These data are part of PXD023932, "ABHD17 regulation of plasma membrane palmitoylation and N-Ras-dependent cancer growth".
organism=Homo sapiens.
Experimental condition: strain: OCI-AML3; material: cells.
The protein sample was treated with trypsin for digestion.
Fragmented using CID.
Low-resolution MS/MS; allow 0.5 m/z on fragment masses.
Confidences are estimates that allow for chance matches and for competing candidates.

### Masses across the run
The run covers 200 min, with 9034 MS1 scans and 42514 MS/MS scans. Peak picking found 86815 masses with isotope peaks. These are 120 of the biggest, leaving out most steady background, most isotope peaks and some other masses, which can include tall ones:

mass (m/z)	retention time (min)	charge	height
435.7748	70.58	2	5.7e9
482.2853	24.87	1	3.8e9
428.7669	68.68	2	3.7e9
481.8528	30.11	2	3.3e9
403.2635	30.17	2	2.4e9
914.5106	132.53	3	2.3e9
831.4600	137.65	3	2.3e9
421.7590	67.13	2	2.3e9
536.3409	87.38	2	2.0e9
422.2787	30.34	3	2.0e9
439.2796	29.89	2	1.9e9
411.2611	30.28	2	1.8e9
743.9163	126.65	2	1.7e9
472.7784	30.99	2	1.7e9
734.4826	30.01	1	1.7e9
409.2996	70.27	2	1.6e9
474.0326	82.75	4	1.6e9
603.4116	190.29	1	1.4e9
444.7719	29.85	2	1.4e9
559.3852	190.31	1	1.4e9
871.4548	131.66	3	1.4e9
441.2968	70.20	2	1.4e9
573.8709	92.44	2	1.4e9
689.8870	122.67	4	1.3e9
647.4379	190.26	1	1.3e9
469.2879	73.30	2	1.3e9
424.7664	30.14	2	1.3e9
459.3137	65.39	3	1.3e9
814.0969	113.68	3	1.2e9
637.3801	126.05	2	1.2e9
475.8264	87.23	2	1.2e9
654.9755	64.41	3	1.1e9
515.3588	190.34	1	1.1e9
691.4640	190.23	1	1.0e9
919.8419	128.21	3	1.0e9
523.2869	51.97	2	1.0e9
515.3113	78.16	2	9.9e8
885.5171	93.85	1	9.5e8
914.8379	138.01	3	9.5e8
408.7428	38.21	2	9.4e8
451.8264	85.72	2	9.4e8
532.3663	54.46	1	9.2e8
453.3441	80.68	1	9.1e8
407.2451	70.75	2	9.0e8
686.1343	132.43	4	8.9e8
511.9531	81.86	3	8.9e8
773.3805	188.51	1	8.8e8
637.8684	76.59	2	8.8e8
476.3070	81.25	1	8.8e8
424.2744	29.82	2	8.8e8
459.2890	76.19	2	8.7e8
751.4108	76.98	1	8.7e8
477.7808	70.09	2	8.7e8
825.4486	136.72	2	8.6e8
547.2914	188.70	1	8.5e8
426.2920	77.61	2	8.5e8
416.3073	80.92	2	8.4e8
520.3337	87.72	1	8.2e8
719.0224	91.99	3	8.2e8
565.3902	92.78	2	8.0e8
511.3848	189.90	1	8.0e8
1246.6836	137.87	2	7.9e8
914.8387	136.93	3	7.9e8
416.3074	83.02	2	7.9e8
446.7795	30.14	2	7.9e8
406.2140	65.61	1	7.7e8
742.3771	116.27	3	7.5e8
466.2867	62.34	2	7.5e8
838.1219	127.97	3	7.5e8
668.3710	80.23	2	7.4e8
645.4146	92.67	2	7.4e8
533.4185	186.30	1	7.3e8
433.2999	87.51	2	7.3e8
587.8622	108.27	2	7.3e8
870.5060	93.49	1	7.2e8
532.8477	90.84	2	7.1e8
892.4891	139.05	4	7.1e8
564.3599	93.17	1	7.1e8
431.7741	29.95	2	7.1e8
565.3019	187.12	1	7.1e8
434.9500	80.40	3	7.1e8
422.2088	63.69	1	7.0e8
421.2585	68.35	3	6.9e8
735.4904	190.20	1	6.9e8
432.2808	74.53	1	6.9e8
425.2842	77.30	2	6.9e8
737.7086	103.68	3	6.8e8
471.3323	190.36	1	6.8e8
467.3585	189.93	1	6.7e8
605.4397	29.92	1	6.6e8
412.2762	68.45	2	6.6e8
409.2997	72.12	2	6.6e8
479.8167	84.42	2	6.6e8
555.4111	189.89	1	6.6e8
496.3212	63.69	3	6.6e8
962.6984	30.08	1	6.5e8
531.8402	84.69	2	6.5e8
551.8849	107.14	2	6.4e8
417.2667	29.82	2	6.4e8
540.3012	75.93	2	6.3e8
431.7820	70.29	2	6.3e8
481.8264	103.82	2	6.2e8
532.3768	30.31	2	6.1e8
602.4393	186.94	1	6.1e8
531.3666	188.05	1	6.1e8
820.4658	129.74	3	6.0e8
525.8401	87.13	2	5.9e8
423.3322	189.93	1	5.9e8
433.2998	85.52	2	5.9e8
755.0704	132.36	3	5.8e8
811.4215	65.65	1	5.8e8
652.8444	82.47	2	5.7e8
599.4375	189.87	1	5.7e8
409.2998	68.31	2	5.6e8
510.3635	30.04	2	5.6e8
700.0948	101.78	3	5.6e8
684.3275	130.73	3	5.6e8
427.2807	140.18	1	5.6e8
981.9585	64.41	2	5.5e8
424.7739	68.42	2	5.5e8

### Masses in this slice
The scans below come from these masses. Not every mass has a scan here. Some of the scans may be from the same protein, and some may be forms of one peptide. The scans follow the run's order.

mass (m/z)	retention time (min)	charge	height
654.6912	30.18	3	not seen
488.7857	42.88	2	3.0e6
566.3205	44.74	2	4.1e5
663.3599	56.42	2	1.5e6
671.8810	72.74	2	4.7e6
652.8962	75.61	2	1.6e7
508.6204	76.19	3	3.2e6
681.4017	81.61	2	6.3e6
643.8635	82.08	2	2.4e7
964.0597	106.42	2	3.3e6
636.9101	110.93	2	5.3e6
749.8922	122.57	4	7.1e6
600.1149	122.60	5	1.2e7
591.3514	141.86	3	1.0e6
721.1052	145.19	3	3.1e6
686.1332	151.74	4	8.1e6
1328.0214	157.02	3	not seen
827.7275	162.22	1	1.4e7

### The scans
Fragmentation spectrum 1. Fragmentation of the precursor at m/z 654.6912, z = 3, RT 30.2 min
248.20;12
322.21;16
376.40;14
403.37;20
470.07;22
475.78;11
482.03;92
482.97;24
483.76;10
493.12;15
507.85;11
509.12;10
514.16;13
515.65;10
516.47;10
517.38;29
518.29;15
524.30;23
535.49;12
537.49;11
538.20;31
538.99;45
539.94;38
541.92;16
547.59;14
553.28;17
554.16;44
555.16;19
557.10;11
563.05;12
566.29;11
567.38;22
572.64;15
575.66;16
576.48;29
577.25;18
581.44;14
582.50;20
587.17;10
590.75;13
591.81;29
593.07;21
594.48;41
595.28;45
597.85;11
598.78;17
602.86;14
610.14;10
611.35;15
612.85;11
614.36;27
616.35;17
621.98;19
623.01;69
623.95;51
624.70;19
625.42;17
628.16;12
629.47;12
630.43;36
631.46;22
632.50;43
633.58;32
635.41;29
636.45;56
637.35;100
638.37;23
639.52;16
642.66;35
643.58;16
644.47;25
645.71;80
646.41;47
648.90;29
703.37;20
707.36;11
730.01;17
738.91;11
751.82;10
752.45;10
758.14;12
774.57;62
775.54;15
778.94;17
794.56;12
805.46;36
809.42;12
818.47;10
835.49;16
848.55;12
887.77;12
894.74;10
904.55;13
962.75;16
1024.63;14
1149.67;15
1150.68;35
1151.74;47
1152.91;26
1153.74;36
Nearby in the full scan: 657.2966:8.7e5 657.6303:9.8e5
Match: (+229.16)-DHAEQQHIAAQQK(+229.16)
Match probability: 99%
Assigned peaks:
376.40  y1
632.50  y3
703.37  y4
774.57  y5
887.77  y6
1024.63  y7
809.42  y12++
553.28  b3
470.07  b6++
538.20  b7++
595.28  b8++
630.43  b9++
730.01  b11++
648.90  parent-H2O+++
775.54  y5 iso1

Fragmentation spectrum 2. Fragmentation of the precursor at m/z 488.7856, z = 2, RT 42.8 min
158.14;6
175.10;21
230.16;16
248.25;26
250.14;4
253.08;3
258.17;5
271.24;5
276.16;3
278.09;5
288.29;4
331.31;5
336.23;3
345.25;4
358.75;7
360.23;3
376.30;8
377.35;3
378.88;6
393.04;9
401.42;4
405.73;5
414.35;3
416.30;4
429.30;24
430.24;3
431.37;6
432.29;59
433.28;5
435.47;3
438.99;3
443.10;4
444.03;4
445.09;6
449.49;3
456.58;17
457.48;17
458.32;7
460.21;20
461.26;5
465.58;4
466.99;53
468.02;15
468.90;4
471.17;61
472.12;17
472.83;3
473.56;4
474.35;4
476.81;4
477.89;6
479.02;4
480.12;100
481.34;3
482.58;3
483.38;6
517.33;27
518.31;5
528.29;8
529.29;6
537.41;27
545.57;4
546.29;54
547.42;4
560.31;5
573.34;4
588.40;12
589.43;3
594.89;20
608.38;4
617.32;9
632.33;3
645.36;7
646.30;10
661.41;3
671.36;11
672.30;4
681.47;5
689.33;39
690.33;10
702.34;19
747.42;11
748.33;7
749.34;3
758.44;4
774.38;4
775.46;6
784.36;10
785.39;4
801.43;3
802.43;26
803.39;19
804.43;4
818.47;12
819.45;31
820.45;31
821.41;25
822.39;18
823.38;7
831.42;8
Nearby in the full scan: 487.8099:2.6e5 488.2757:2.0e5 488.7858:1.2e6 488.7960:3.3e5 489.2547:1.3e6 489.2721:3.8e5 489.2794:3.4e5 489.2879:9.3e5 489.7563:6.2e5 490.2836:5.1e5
Match: (+229.16)-TEAASLR
Match probability: 50%
Could also be: (+229.16)-TEGATLR [10%]
The fragments do not clearly separate these candidates.
Assigned peaks (first sequence):
175.10  y1
517.33  y5
646.30  y6
460.21  b2
689.33  b5
802.43  b6
671.36  b5-H2O
784.36  b6-H2O
432.29  a2
480.12  parent-H2O++
461.26  b2 iso1
518.31  y5 iso1
672.30  b5-H2O iso1
690.33  b5 iso1
785.39  b6-H2O iso1

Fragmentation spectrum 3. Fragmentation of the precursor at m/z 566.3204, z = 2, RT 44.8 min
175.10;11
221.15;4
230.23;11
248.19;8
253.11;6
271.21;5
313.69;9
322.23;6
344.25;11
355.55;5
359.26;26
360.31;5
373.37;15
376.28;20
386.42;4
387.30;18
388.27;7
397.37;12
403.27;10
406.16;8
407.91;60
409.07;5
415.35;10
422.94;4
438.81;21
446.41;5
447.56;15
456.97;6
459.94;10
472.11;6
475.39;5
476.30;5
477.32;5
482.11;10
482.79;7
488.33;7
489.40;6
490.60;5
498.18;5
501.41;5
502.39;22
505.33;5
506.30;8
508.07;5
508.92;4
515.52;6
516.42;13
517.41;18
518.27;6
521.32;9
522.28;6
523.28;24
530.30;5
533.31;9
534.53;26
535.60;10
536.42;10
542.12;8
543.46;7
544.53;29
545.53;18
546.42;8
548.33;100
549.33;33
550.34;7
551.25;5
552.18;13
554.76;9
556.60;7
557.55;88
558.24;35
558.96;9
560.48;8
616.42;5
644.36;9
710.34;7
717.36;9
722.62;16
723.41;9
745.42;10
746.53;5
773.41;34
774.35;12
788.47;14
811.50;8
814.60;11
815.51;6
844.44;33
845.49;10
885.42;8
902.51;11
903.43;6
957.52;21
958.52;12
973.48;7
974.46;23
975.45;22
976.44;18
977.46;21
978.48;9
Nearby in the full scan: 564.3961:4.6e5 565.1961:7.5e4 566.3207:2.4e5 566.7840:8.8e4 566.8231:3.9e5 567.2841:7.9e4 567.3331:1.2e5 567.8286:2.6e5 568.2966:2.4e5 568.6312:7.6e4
Match: (+229.16)-NATQEALR
Match probability: 99%
Assigned peaks:
175.10  y1
359.26  y3
717.36  y6
788.47  y7
344.25  b1
415.35  b2
516.42  b3
644.36  b4
773.41  b5
844.44  b6
957.52  b7
271.21  y2-NH3
397.37  b2-H2O
498.18  b3-H2O
387.30  a2
557.55  parent-H2O++
558.24  parent-NH3++
360.31  y3 iso1
774.35  b5 iso1
845.49  b6 iso1
958.52  b7 iso1

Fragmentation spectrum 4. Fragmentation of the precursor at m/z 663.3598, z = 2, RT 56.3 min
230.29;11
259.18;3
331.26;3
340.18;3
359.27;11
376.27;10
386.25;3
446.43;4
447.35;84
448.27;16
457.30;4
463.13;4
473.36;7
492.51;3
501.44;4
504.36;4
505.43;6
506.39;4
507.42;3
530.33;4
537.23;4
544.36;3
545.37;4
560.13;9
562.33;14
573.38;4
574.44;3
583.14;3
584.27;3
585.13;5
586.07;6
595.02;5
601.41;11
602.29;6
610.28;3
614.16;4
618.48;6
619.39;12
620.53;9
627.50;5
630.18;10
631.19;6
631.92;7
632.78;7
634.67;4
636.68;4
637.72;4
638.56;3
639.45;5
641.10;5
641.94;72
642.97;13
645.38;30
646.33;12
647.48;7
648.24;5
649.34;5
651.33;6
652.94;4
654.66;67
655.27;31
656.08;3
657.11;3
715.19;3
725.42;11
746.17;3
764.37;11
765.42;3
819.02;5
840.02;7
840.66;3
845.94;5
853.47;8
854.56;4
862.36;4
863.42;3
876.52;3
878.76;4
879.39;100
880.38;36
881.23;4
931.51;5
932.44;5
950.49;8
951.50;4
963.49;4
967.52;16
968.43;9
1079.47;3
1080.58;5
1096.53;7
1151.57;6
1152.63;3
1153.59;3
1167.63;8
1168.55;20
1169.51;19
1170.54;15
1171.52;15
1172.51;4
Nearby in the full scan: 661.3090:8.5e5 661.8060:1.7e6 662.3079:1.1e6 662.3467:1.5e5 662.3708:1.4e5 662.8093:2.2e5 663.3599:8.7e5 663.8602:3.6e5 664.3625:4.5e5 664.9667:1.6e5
Match: (+229.16)-ENGAYDAK(+229.16)
Match probability: 99%
Assigned peaks:
376.27  y1
447.35  y2
562.33  y3
725.42  y4
853.47  y6
967.52  y7
359.27  b1
473.36  b2
530.33  b3
601.41  b4
764.37  b5
879.39  b6
950.49  b7
544.36  y3-H2O
545.37  y3-NH3
862.36  b6-NH3
331.26  a1
573.38  a4
654.66  parent-H2O++
655.27  parent-NH3++
448.27  y2 iso1
602.29  b4 iso1
765.42  b5 iso1
854.56  y6 iso1
880.38  b6 iso1
951.50  b7 iso1
968.43  y7 iso1

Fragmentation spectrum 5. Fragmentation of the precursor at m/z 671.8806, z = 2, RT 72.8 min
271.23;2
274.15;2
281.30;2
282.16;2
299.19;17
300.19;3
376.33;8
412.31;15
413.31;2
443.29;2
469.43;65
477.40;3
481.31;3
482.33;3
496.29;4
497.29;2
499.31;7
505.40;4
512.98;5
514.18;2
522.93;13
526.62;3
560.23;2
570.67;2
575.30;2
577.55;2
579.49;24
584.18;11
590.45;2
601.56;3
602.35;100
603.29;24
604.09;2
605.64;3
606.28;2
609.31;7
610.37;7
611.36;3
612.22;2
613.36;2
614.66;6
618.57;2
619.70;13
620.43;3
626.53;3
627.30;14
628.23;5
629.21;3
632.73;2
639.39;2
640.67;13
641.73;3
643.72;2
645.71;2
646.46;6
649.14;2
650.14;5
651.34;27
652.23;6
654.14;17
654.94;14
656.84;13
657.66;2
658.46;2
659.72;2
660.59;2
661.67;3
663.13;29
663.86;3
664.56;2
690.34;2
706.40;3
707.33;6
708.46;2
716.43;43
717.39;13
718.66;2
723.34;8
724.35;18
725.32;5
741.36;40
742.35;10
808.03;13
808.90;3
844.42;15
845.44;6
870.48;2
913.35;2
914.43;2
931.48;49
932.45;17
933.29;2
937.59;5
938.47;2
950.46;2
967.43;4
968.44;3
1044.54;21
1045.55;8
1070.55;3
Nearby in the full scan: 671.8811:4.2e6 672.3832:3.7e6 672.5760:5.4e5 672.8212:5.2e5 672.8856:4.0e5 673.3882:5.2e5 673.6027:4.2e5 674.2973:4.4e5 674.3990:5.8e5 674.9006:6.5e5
Match: NALLSQNPEK(+229.16)
Match probability: 99%
Assigned peaks:
376.33  y1
505.40  y2
602.35  y3
716.43  y4
844.42  y5
931.48  y6
1044.54  y7
522.93  y7++
579.49  y8++
299.19  b3
412.31  b4
499.31  b5
627.30  b6
741.36  b7
967.43  b9
914.43  y6-NH3
481.31  b5-H2O
609.31  b6-H2O
610.37  b6-NH3
723.34  b7-H2O
724.35  b7-NH3
271.23  a3
663.13  parent-H2O++
413.31  b4 iso1
603.29  y3 iso1
611.36  b6-NH3 iso1
628.23  b6 iso1
717.39  y4 iso1
725.32  b7-NH3 iso1
742.35  b7 iso1
845.44  y5 iso1
932.45  y6 iso1
968.44  b9 iso1
1045.55  y7 iso1

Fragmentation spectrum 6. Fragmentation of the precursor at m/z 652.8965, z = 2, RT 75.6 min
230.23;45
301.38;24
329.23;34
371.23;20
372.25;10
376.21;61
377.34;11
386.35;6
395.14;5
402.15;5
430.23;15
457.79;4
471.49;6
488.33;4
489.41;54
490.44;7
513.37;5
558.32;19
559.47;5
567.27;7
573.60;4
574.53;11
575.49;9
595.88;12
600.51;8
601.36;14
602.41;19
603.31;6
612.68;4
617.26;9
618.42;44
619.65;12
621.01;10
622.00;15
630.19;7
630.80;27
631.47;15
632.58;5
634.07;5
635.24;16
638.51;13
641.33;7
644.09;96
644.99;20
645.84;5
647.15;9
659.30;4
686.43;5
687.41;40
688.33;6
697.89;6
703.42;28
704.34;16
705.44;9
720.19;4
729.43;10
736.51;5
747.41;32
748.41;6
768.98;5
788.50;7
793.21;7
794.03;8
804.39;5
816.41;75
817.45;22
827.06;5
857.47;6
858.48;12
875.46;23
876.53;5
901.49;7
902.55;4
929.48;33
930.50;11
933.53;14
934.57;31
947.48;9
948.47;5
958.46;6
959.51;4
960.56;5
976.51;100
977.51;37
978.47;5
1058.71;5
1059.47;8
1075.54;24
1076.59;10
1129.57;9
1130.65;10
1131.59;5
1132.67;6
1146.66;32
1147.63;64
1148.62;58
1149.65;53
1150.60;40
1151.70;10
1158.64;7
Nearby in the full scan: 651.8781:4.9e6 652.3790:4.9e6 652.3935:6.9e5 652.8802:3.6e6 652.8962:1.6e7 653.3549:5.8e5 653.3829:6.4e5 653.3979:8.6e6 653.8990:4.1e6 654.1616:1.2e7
Match: (+229.16)-VTQEEIK(+229.16)
Match probability: 85%
Assigned peaks:
376.21  y1
489.41  y2
618.42  y3
747.41  y4
875.46  y5
976.51  y6
329.23  b1
430.23  b2
558.32  b3
687.41  b4
816.41  b5
929.48  b6
601.36  y3-NH3
729.43  y4-H2O
857.47  y5-H2O
858.48  y5-NH3
958.46  y6-H2O
901.49  a6
644.09  parent-H2O++
377.34  y1 iso1
490.44  y2 iso1
559.47  b3 iso1
688.33  b4 iso1
748.41  y4 iso1
817.45  b5 iso1
876.53  y5 iso1
930.50  b6 iso1
977.51  y6 iso1

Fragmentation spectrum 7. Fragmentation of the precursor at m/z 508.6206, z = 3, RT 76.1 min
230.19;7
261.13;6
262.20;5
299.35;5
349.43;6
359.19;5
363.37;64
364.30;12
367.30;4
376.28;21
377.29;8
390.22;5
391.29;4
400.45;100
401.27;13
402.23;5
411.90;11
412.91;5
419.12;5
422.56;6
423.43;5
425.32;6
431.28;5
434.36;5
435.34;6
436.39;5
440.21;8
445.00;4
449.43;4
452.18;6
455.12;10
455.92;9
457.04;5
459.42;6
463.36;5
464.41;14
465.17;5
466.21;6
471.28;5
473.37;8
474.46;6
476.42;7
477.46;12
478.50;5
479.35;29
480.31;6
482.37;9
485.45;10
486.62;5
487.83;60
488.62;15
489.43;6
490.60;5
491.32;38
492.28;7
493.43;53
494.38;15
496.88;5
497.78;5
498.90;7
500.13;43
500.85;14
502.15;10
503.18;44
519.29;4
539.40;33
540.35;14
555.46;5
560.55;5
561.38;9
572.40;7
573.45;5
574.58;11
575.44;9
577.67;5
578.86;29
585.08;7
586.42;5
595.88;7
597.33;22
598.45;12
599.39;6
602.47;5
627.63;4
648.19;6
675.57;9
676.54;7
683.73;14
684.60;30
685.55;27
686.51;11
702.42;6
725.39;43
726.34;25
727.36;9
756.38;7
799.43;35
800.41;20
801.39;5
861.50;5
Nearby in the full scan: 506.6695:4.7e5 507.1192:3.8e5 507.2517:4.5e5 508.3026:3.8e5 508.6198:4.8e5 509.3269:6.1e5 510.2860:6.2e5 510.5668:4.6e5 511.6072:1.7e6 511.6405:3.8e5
Match: (+229.16)-HVMQPYYK(+229.16)
Match probability: 99%
Assigned peaks:
376.28  y1
539.40  y2
702.42  y3
799.43  y4
400.45  y4++
464.41  y5++
367.30  b1
466.21  b2
597.33  b3
725.39  b4
363.37  b4++
411.90  b5++
493.43  b6++
377.29  y1 iso1
540.35  y2 iso1
726.34  b4 iso1
800.41  y4 iso1

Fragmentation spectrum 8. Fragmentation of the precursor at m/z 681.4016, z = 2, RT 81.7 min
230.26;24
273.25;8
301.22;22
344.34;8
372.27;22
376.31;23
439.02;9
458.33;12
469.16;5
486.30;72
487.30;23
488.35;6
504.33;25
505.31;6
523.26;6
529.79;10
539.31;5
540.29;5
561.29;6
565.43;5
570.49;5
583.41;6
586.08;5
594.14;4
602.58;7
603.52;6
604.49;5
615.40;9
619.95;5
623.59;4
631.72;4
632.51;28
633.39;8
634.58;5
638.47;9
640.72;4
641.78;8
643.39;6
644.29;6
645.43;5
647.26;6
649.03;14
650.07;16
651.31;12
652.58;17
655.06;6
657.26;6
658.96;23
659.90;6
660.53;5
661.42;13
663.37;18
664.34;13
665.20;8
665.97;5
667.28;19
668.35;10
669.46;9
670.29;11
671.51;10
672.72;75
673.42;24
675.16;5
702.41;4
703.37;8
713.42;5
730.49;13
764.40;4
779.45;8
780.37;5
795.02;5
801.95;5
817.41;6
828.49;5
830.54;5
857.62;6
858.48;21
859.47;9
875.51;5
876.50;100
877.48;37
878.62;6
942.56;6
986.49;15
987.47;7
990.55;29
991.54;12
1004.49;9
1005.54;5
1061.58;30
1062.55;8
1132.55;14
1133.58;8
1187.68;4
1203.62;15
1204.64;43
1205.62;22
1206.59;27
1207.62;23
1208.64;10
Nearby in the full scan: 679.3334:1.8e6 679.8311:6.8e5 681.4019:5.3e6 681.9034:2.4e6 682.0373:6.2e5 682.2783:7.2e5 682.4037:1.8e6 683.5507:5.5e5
Match: (+229.16)-AANPFQQK(+229.16)
Match probability: 99%
Assigned peaks:
376.31  y1
504.33  y2
632.51  y3
779.45  y4
876.50  y5
439.02  y5++
990.55  y6
1061.58  y7
301.22  b1
372.27  b2
486.30  b3
583.41  b4
730.49  b5
858.48  b6
986.49  b7
615.40  y3-NH3
565.43  b4-H2O
713.42  b5-NH3
273.25  a1
344.34  a2
458.33  a3
702.41  a5
672.72  parent-H2O++
505.31  y2 iso1
633.39  y3 iso1
780.37  y4 iso1
877.48  y5 iso1
987.47  b7 iso1
991.54  y6 iso1
1062.55  y7 iso1

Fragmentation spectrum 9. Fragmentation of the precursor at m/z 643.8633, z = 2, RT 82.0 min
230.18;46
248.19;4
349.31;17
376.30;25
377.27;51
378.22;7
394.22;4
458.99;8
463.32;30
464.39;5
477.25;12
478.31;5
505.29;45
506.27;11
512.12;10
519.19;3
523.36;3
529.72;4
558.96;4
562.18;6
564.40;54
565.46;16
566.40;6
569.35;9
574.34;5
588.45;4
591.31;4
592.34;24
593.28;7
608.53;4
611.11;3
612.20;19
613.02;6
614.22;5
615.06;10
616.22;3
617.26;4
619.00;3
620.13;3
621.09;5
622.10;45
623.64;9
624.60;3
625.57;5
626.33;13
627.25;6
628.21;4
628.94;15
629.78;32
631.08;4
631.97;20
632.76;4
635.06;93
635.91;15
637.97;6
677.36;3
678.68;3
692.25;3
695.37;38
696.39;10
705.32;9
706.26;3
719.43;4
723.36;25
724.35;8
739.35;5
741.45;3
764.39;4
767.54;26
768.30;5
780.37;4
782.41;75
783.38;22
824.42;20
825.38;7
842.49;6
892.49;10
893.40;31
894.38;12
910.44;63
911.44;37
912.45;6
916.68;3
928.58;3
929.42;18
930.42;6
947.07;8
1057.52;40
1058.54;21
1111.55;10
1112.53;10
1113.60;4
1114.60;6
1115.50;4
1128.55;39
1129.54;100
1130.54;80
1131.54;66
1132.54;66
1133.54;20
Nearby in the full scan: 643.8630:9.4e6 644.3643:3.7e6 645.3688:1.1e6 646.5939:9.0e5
Match: (+229.16)-FQSMTSK(+229.16)
Match probability: 99%
Assigned peaks:
376.30  y1
463.32  y2
695.37  y4
782.41  y5
910.44  y6
377.27  b1
505.29  b2
592.34  b3
723.36  b4
824.42  b5
677.36  y4-H2O
764.39  y5-H2O
892.49  y6-H2O
574.34  b3-H2O
705.32  b4-H2O
893.40  b6-H2O
349.31  a1
477.25  a2
564.40  y3 or a3
635.06  parent-H2O++
378.22  b1 iso1
464.39  y2 iso1
506.27  b2 iso1
593.28  b3 iso1
696.39  y4 iso1
724.35  b4 iso1
783.38  y5 iso1
825.38  b5 iso1

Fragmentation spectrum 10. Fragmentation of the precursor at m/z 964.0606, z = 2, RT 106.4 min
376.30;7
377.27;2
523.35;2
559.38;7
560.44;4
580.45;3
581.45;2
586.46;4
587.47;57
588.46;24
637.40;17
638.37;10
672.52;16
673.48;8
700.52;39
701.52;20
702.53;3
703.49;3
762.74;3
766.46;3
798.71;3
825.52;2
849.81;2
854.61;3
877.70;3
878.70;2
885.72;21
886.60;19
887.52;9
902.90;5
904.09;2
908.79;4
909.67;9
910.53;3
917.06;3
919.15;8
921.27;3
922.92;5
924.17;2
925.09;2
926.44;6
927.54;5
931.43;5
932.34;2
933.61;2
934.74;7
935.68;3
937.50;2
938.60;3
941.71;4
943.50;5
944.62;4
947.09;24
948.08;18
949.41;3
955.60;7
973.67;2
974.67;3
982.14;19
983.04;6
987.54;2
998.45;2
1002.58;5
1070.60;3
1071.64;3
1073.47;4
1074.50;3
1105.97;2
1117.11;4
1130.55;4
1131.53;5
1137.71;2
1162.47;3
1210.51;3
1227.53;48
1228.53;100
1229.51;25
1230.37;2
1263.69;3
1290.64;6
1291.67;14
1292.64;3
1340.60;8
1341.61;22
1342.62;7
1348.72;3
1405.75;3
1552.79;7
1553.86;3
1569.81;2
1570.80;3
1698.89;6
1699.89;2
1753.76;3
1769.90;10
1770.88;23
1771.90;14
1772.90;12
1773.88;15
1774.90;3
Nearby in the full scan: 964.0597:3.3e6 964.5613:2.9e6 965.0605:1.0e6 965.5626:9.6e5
Match: (+229.16)-K(+229.16)IPGFC(+57.02)EGGFK(+229.16)
Match probability: 99%
Assigned peaks:
376.30  y1
523.35  y2
580.45  y3
637.40  y4
766.46  y5
926.44  y6
1073.47  y7
1130.55  y8
1227.53  y9
1340.60  y10
587.47  b1
700.52  b2
854.61  b4
1290.64  b7
1210.51  y9-NH3
559.38  a1
672.52  a2
973.67  a5
377.27  y1 iso1
588.46  b1 iso1
701.52  b2 iso1
1074.50  y7 iso1

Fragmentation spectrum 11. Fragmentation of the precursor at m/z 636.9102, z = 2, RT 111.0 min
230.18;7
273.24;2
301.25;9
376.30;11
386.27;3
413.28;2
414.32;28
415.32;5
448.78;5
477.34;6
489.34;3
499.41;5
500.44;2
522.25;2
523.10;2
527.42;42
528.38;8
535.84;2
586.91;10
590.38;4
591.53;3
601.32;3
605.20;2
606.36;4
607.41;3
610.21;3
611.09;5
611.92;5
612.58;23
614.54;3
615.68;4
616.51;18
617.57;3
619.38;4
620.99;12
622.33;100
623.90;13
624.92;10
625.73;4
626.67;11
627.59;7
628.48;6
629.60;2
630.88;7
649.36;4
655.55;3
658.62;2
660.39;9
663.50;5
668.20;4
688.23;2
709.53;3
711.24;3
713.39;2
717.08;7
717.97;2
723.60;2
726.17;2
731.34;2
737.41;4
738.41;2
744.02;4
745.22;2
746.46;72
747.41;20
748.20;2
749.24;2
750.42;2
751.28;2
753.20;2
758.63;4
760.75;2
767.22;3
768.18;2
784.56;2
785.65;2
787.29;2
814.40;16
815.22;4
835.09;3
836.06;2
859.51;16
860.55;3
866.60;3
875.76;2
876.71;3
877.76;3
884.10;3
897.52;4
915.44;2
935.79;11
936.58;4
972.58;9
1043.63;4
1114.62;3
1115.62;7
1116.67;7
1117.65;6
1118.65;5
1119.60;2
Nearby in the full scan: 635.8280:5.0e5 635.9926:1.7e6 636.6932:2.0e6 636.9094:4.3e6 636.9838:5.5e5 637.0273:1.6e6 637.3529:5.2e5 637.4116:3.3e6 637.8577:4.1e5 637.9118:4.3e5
Match: (+229.16)-AILPC(+57.02)IK(+229.16)
Match probability: 80%
Assigned peaks:
376.30  y1
489.34  y2
649.36  y3
746.46  y4
859.51  y5
972.58  y6
301.25  b1
414.32  b2
527.42  b3
784.56  b5
897.52  b6
606.36  b4-H2O
273.24  a1
386.27  a2
499.41  a3
415.32  b2 iso1
528.38  b3 iso1
747.41  y4 iso1
860.55  y5 iso1

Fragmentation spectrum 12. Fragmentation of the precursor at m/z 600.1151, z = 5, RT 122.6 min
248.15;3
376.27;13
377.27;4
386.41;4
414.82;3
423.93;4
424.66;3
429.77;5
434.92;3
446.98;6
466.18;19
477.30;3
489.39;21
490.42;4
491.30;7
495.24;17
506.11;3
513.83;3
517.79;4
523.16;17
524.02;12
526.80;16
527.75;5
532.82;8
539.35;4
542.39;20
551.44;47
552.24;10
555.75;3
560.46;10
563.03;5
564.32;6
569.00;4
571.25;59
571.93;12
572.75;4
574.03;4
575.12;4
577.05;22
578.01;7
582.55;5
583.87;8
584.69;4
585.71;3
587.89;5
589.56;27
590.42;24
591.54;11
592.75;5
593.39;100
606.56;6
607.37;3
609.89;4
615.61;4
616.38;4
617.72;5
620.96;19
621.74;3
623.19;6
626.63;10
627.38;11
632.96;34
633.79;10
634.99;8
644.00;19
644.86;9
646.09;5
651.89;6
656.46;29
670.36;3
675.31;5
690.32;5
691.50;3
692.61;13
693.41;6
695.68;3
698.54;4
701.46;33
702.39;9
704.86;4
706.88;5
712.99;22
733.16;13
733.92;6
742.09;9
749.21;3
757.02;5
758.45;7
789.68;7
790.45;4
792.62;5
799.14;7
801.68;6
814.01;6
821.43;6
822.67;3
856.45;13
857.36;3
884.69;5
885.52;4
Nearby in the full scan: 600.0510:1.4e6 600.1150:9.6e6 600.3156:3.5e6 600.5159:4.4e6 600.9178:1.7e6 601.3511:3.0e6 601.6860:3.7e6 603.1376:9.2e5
Match: (+229.16)-LIQFHFHWGSLDGQGSEHTVDK(+229.16)
Match probability: 99%
Assigned peaks:
376.27  y1
491.30  y2
551.44  y8++
644.00  y10++
701.46  y11++
577.05  b7++
742.09  b10++
856.45  b12++
571.25  b12+++
632.96  b14+++
377.27  y1 iso1

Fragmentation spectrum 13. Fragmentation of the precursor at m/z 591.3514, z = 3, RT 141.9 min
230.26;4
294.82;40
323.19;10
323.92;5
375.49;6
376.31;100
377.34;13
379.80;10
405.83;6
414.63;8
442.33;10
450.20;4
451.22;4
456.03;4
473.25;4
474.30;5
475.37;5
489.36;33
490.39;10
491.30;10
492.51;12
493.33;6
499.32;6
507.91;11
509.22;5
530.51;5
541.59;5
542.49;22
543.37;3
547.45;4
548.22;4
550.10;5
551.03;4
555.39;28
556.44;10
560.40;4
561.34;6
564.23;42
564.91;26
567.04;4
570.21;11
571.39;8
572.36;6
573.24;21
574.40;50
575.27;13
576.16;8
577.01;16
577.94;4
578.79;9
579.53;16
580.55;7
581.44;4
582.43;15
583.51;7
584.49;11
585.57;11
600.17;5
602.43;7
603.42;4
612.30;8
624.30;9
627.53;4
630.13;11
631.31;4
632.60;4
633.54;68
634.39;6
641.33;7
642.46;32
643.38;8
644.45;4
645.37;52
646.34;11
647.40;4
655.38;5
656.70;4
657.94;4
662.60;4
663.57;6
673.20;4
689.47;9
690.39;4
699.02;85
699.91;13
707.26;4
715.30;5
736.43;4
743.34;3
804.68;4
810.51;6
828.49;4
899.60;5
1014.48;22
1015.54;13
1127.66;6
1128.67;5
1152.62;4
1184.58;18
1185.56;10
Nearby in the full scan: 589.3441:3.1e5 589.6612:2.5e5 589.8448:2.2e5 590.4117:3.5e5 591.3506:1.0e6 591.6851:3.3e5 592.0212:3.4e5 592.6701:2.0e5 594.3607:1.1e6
Match: (+229.16)-LVLSWADLGPDK(+229.16)
Match probability: 99%
Assigned peaks:
376.31  y1
491.30  y2
294.82  y3++
645.37  y4
323.19  y4++
379.80  y5++
442.33  b2
555.39  b3
642.46  b4
828.49  b5
899.60  b6
1014.48  b7
507.91  b7++
1127.66  b8
564.23  b8++
1184.58  b9
641.33  b10++
699.02  b11++
474.30  y2-NH3
810.51  b5-H2O
585.57  parent-H2O+++
377.34  y1 iso1
556.44  b3 iso1
643.38  b4 iso1
646.34  y4 iso1
1015.54  b7 iso1
1185.56  b9 iso1

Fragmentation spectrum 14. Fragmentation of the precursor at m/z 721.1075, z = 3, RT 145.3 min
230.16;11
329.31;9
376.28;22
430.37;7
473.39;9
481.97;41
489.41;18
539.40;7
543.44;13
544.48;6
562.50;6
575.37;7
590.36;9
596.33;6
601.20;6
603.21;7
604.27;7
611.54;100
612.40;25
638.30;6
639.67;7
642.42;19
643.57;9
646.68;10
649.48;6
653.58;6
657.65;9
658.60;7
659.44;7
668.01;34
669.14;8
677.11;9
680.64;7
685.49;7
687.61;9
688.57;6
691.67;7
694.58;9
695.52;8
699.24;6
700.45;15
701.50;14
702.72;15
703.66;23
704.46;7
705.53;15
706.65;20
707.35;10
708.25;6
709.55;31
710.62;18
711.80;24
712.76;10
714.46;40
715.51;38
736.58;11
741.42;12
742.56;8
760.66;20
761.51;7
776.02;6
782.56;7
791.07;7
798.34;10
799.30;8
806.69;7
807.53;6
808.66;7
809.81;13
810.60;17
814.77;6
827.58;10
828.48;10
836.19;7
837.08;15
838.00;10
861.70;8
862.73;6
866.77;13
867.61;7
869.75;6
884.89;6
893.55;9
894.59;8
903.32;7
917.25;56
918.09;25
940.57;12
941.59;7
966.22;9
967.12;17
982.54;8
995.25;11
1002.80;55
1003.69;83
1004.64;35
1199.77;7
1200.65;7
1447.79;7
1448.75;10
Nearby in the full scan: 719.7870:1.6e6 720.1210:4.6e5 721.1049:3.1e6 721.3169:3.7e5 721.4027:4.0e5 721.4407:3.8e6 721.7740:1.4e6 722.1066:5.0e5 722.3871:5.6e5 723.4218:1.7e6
Match: (+229.16)-VTLVVGASQDIIPQLK(+229.16) with a sodium ion in place of a proton (+21.982 Da); the site is not settled
Match probability: 90%
Assigned peaks:
376.28  y1
489.41  y2
714.46  y4
827.58  y5
940.57  y6
539.40  y7++
646.68  y9++
760.66  y12++
866.77  y14++
917.25  y15++
329.31  b1
430.37  b2
543.44  b3
642.42  b4
741.42  b5
798.34  b6
869.75  b7
611.54  b10++
668.01  b11++
1447.79  b12
837.08  b14++
893.55  b15++
544.48  b3 iso1
643.57  b4 iso1
742.56  b5 iso1
941.59  y6 iso1

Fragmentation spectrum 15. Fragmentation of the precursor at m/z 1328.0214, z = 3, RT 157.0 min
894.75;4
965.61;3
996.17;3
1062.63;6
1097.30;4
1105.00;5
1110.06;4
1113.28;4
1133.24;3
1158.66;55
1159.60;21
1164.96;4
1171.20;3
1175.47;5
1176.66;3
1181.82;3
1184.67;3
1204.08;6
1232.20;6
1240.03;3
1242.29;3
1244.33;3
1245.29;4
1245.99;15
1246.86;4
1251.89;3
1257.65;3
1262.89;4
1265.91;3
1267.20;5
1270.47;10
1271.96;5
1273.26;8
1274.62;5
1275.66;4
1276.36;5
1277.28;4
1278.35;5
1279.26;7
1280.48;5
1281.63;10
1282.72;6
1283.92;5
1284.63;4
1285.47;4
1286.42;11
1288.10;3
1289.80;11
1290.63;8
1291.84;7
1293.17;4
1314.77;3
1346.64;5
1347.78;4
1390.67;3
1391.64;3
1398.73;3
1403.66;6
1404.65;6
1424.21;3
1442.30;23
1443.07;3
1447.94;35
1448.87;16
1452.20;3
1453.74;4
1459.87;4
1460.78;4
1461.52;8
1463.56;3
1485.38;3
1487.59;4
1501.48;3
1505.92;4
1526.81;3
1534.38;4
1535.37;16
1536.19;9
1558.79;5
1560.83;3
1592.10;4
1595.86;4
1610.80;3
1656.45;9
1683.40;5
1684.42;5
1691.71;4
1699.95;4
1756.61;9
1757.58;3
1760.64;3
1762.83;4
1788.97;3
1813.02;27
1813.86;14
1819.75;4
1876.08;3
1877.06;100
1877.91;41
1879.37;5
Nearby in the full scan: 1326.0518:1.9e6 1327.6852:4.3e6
Match: (+229.16)-C(+57.02)FK(+229.16)PALPYLDVDMMDIC(+57.02)K(+229.16)ENGAYDAK(+229.16) selected as M+1
Match probability: 30%
Assigned peaks:
1453.74  y9
1062.63  b5
1535.37  y23-H2O++
1158.66  b6-NH3

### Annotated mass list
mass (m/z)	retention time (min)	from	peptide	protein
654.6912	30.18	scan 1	(+229.16)-DHAEQQHIAAQQK(+229.16)	INIP
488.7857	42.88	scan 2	(+229.16)-TEAASLR (uncertain)	-
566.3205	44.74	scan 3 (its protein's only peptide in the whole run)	(+229.16)-NATQEALR	CHST11 (rests on one peptide)
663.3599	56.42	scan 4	(+229.16)-ENGAYDAK(+229.16)	COPS3
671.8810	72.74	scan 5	NALLSQNPEK(+229.16)	MPP1
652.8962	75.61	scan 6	(+229.16)-VTQEEIK(+229.16)	-
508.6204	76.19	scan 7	(+229.16)-HVMQPYYK(+229.16)	PRKDC
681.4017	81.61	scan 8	(+229.16)-AANPFQQK(+229.16)	TTYH3
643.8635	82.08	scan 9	(+229.16)-FQSMTSK(+229.16)	SERINC3
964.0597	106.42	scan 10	(+229.16)-K(+229.16)IPGFC(+57.02)EGGFK(+229.16)	SERINC3
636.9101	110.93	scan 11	(+229.16)-AILPC(+57.02)IK(+229.16) (uncertain)	EIF4A1 (or a close relative), if the peptide is right
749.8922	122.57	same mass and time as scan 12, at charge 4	(+229.16)-LIQFHFHWGSLDGQGSEHTVDK(+229.16)	CA2
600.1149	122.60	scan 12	(+229.16)-LIQFHFHWGSLDGQGSEHTVDK(+229.16)	CA2
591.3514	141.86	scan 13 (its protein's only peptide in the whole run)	(+229.16)-LVLSWADLGPDK(+229.16)	PXK (rests on one peptide)
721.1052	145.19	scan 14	(+229.16)-VTLVVGASQDIIPQLK(+229.16) with a sodium ion in place of a proton (+21.982 Da) (unlocalised)	COMT
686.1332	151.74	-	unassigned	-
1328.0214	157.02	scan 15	(+229.16)-C(+57.02)FK(+229.16)PALPYLDVDMMDIC(+57.02)K(+229.16)ENGAYDAK(+229.16) selected as M+1 (only a guess)	COPS3, if the peptide is right
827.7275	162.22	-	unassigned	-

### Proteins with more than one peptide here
- Scans 9 and 10: 2 peptides of Serine incorporator 3 (SERINC3, Q13530). These scans cover residues 67-77 and 433-439 of its 473 residues.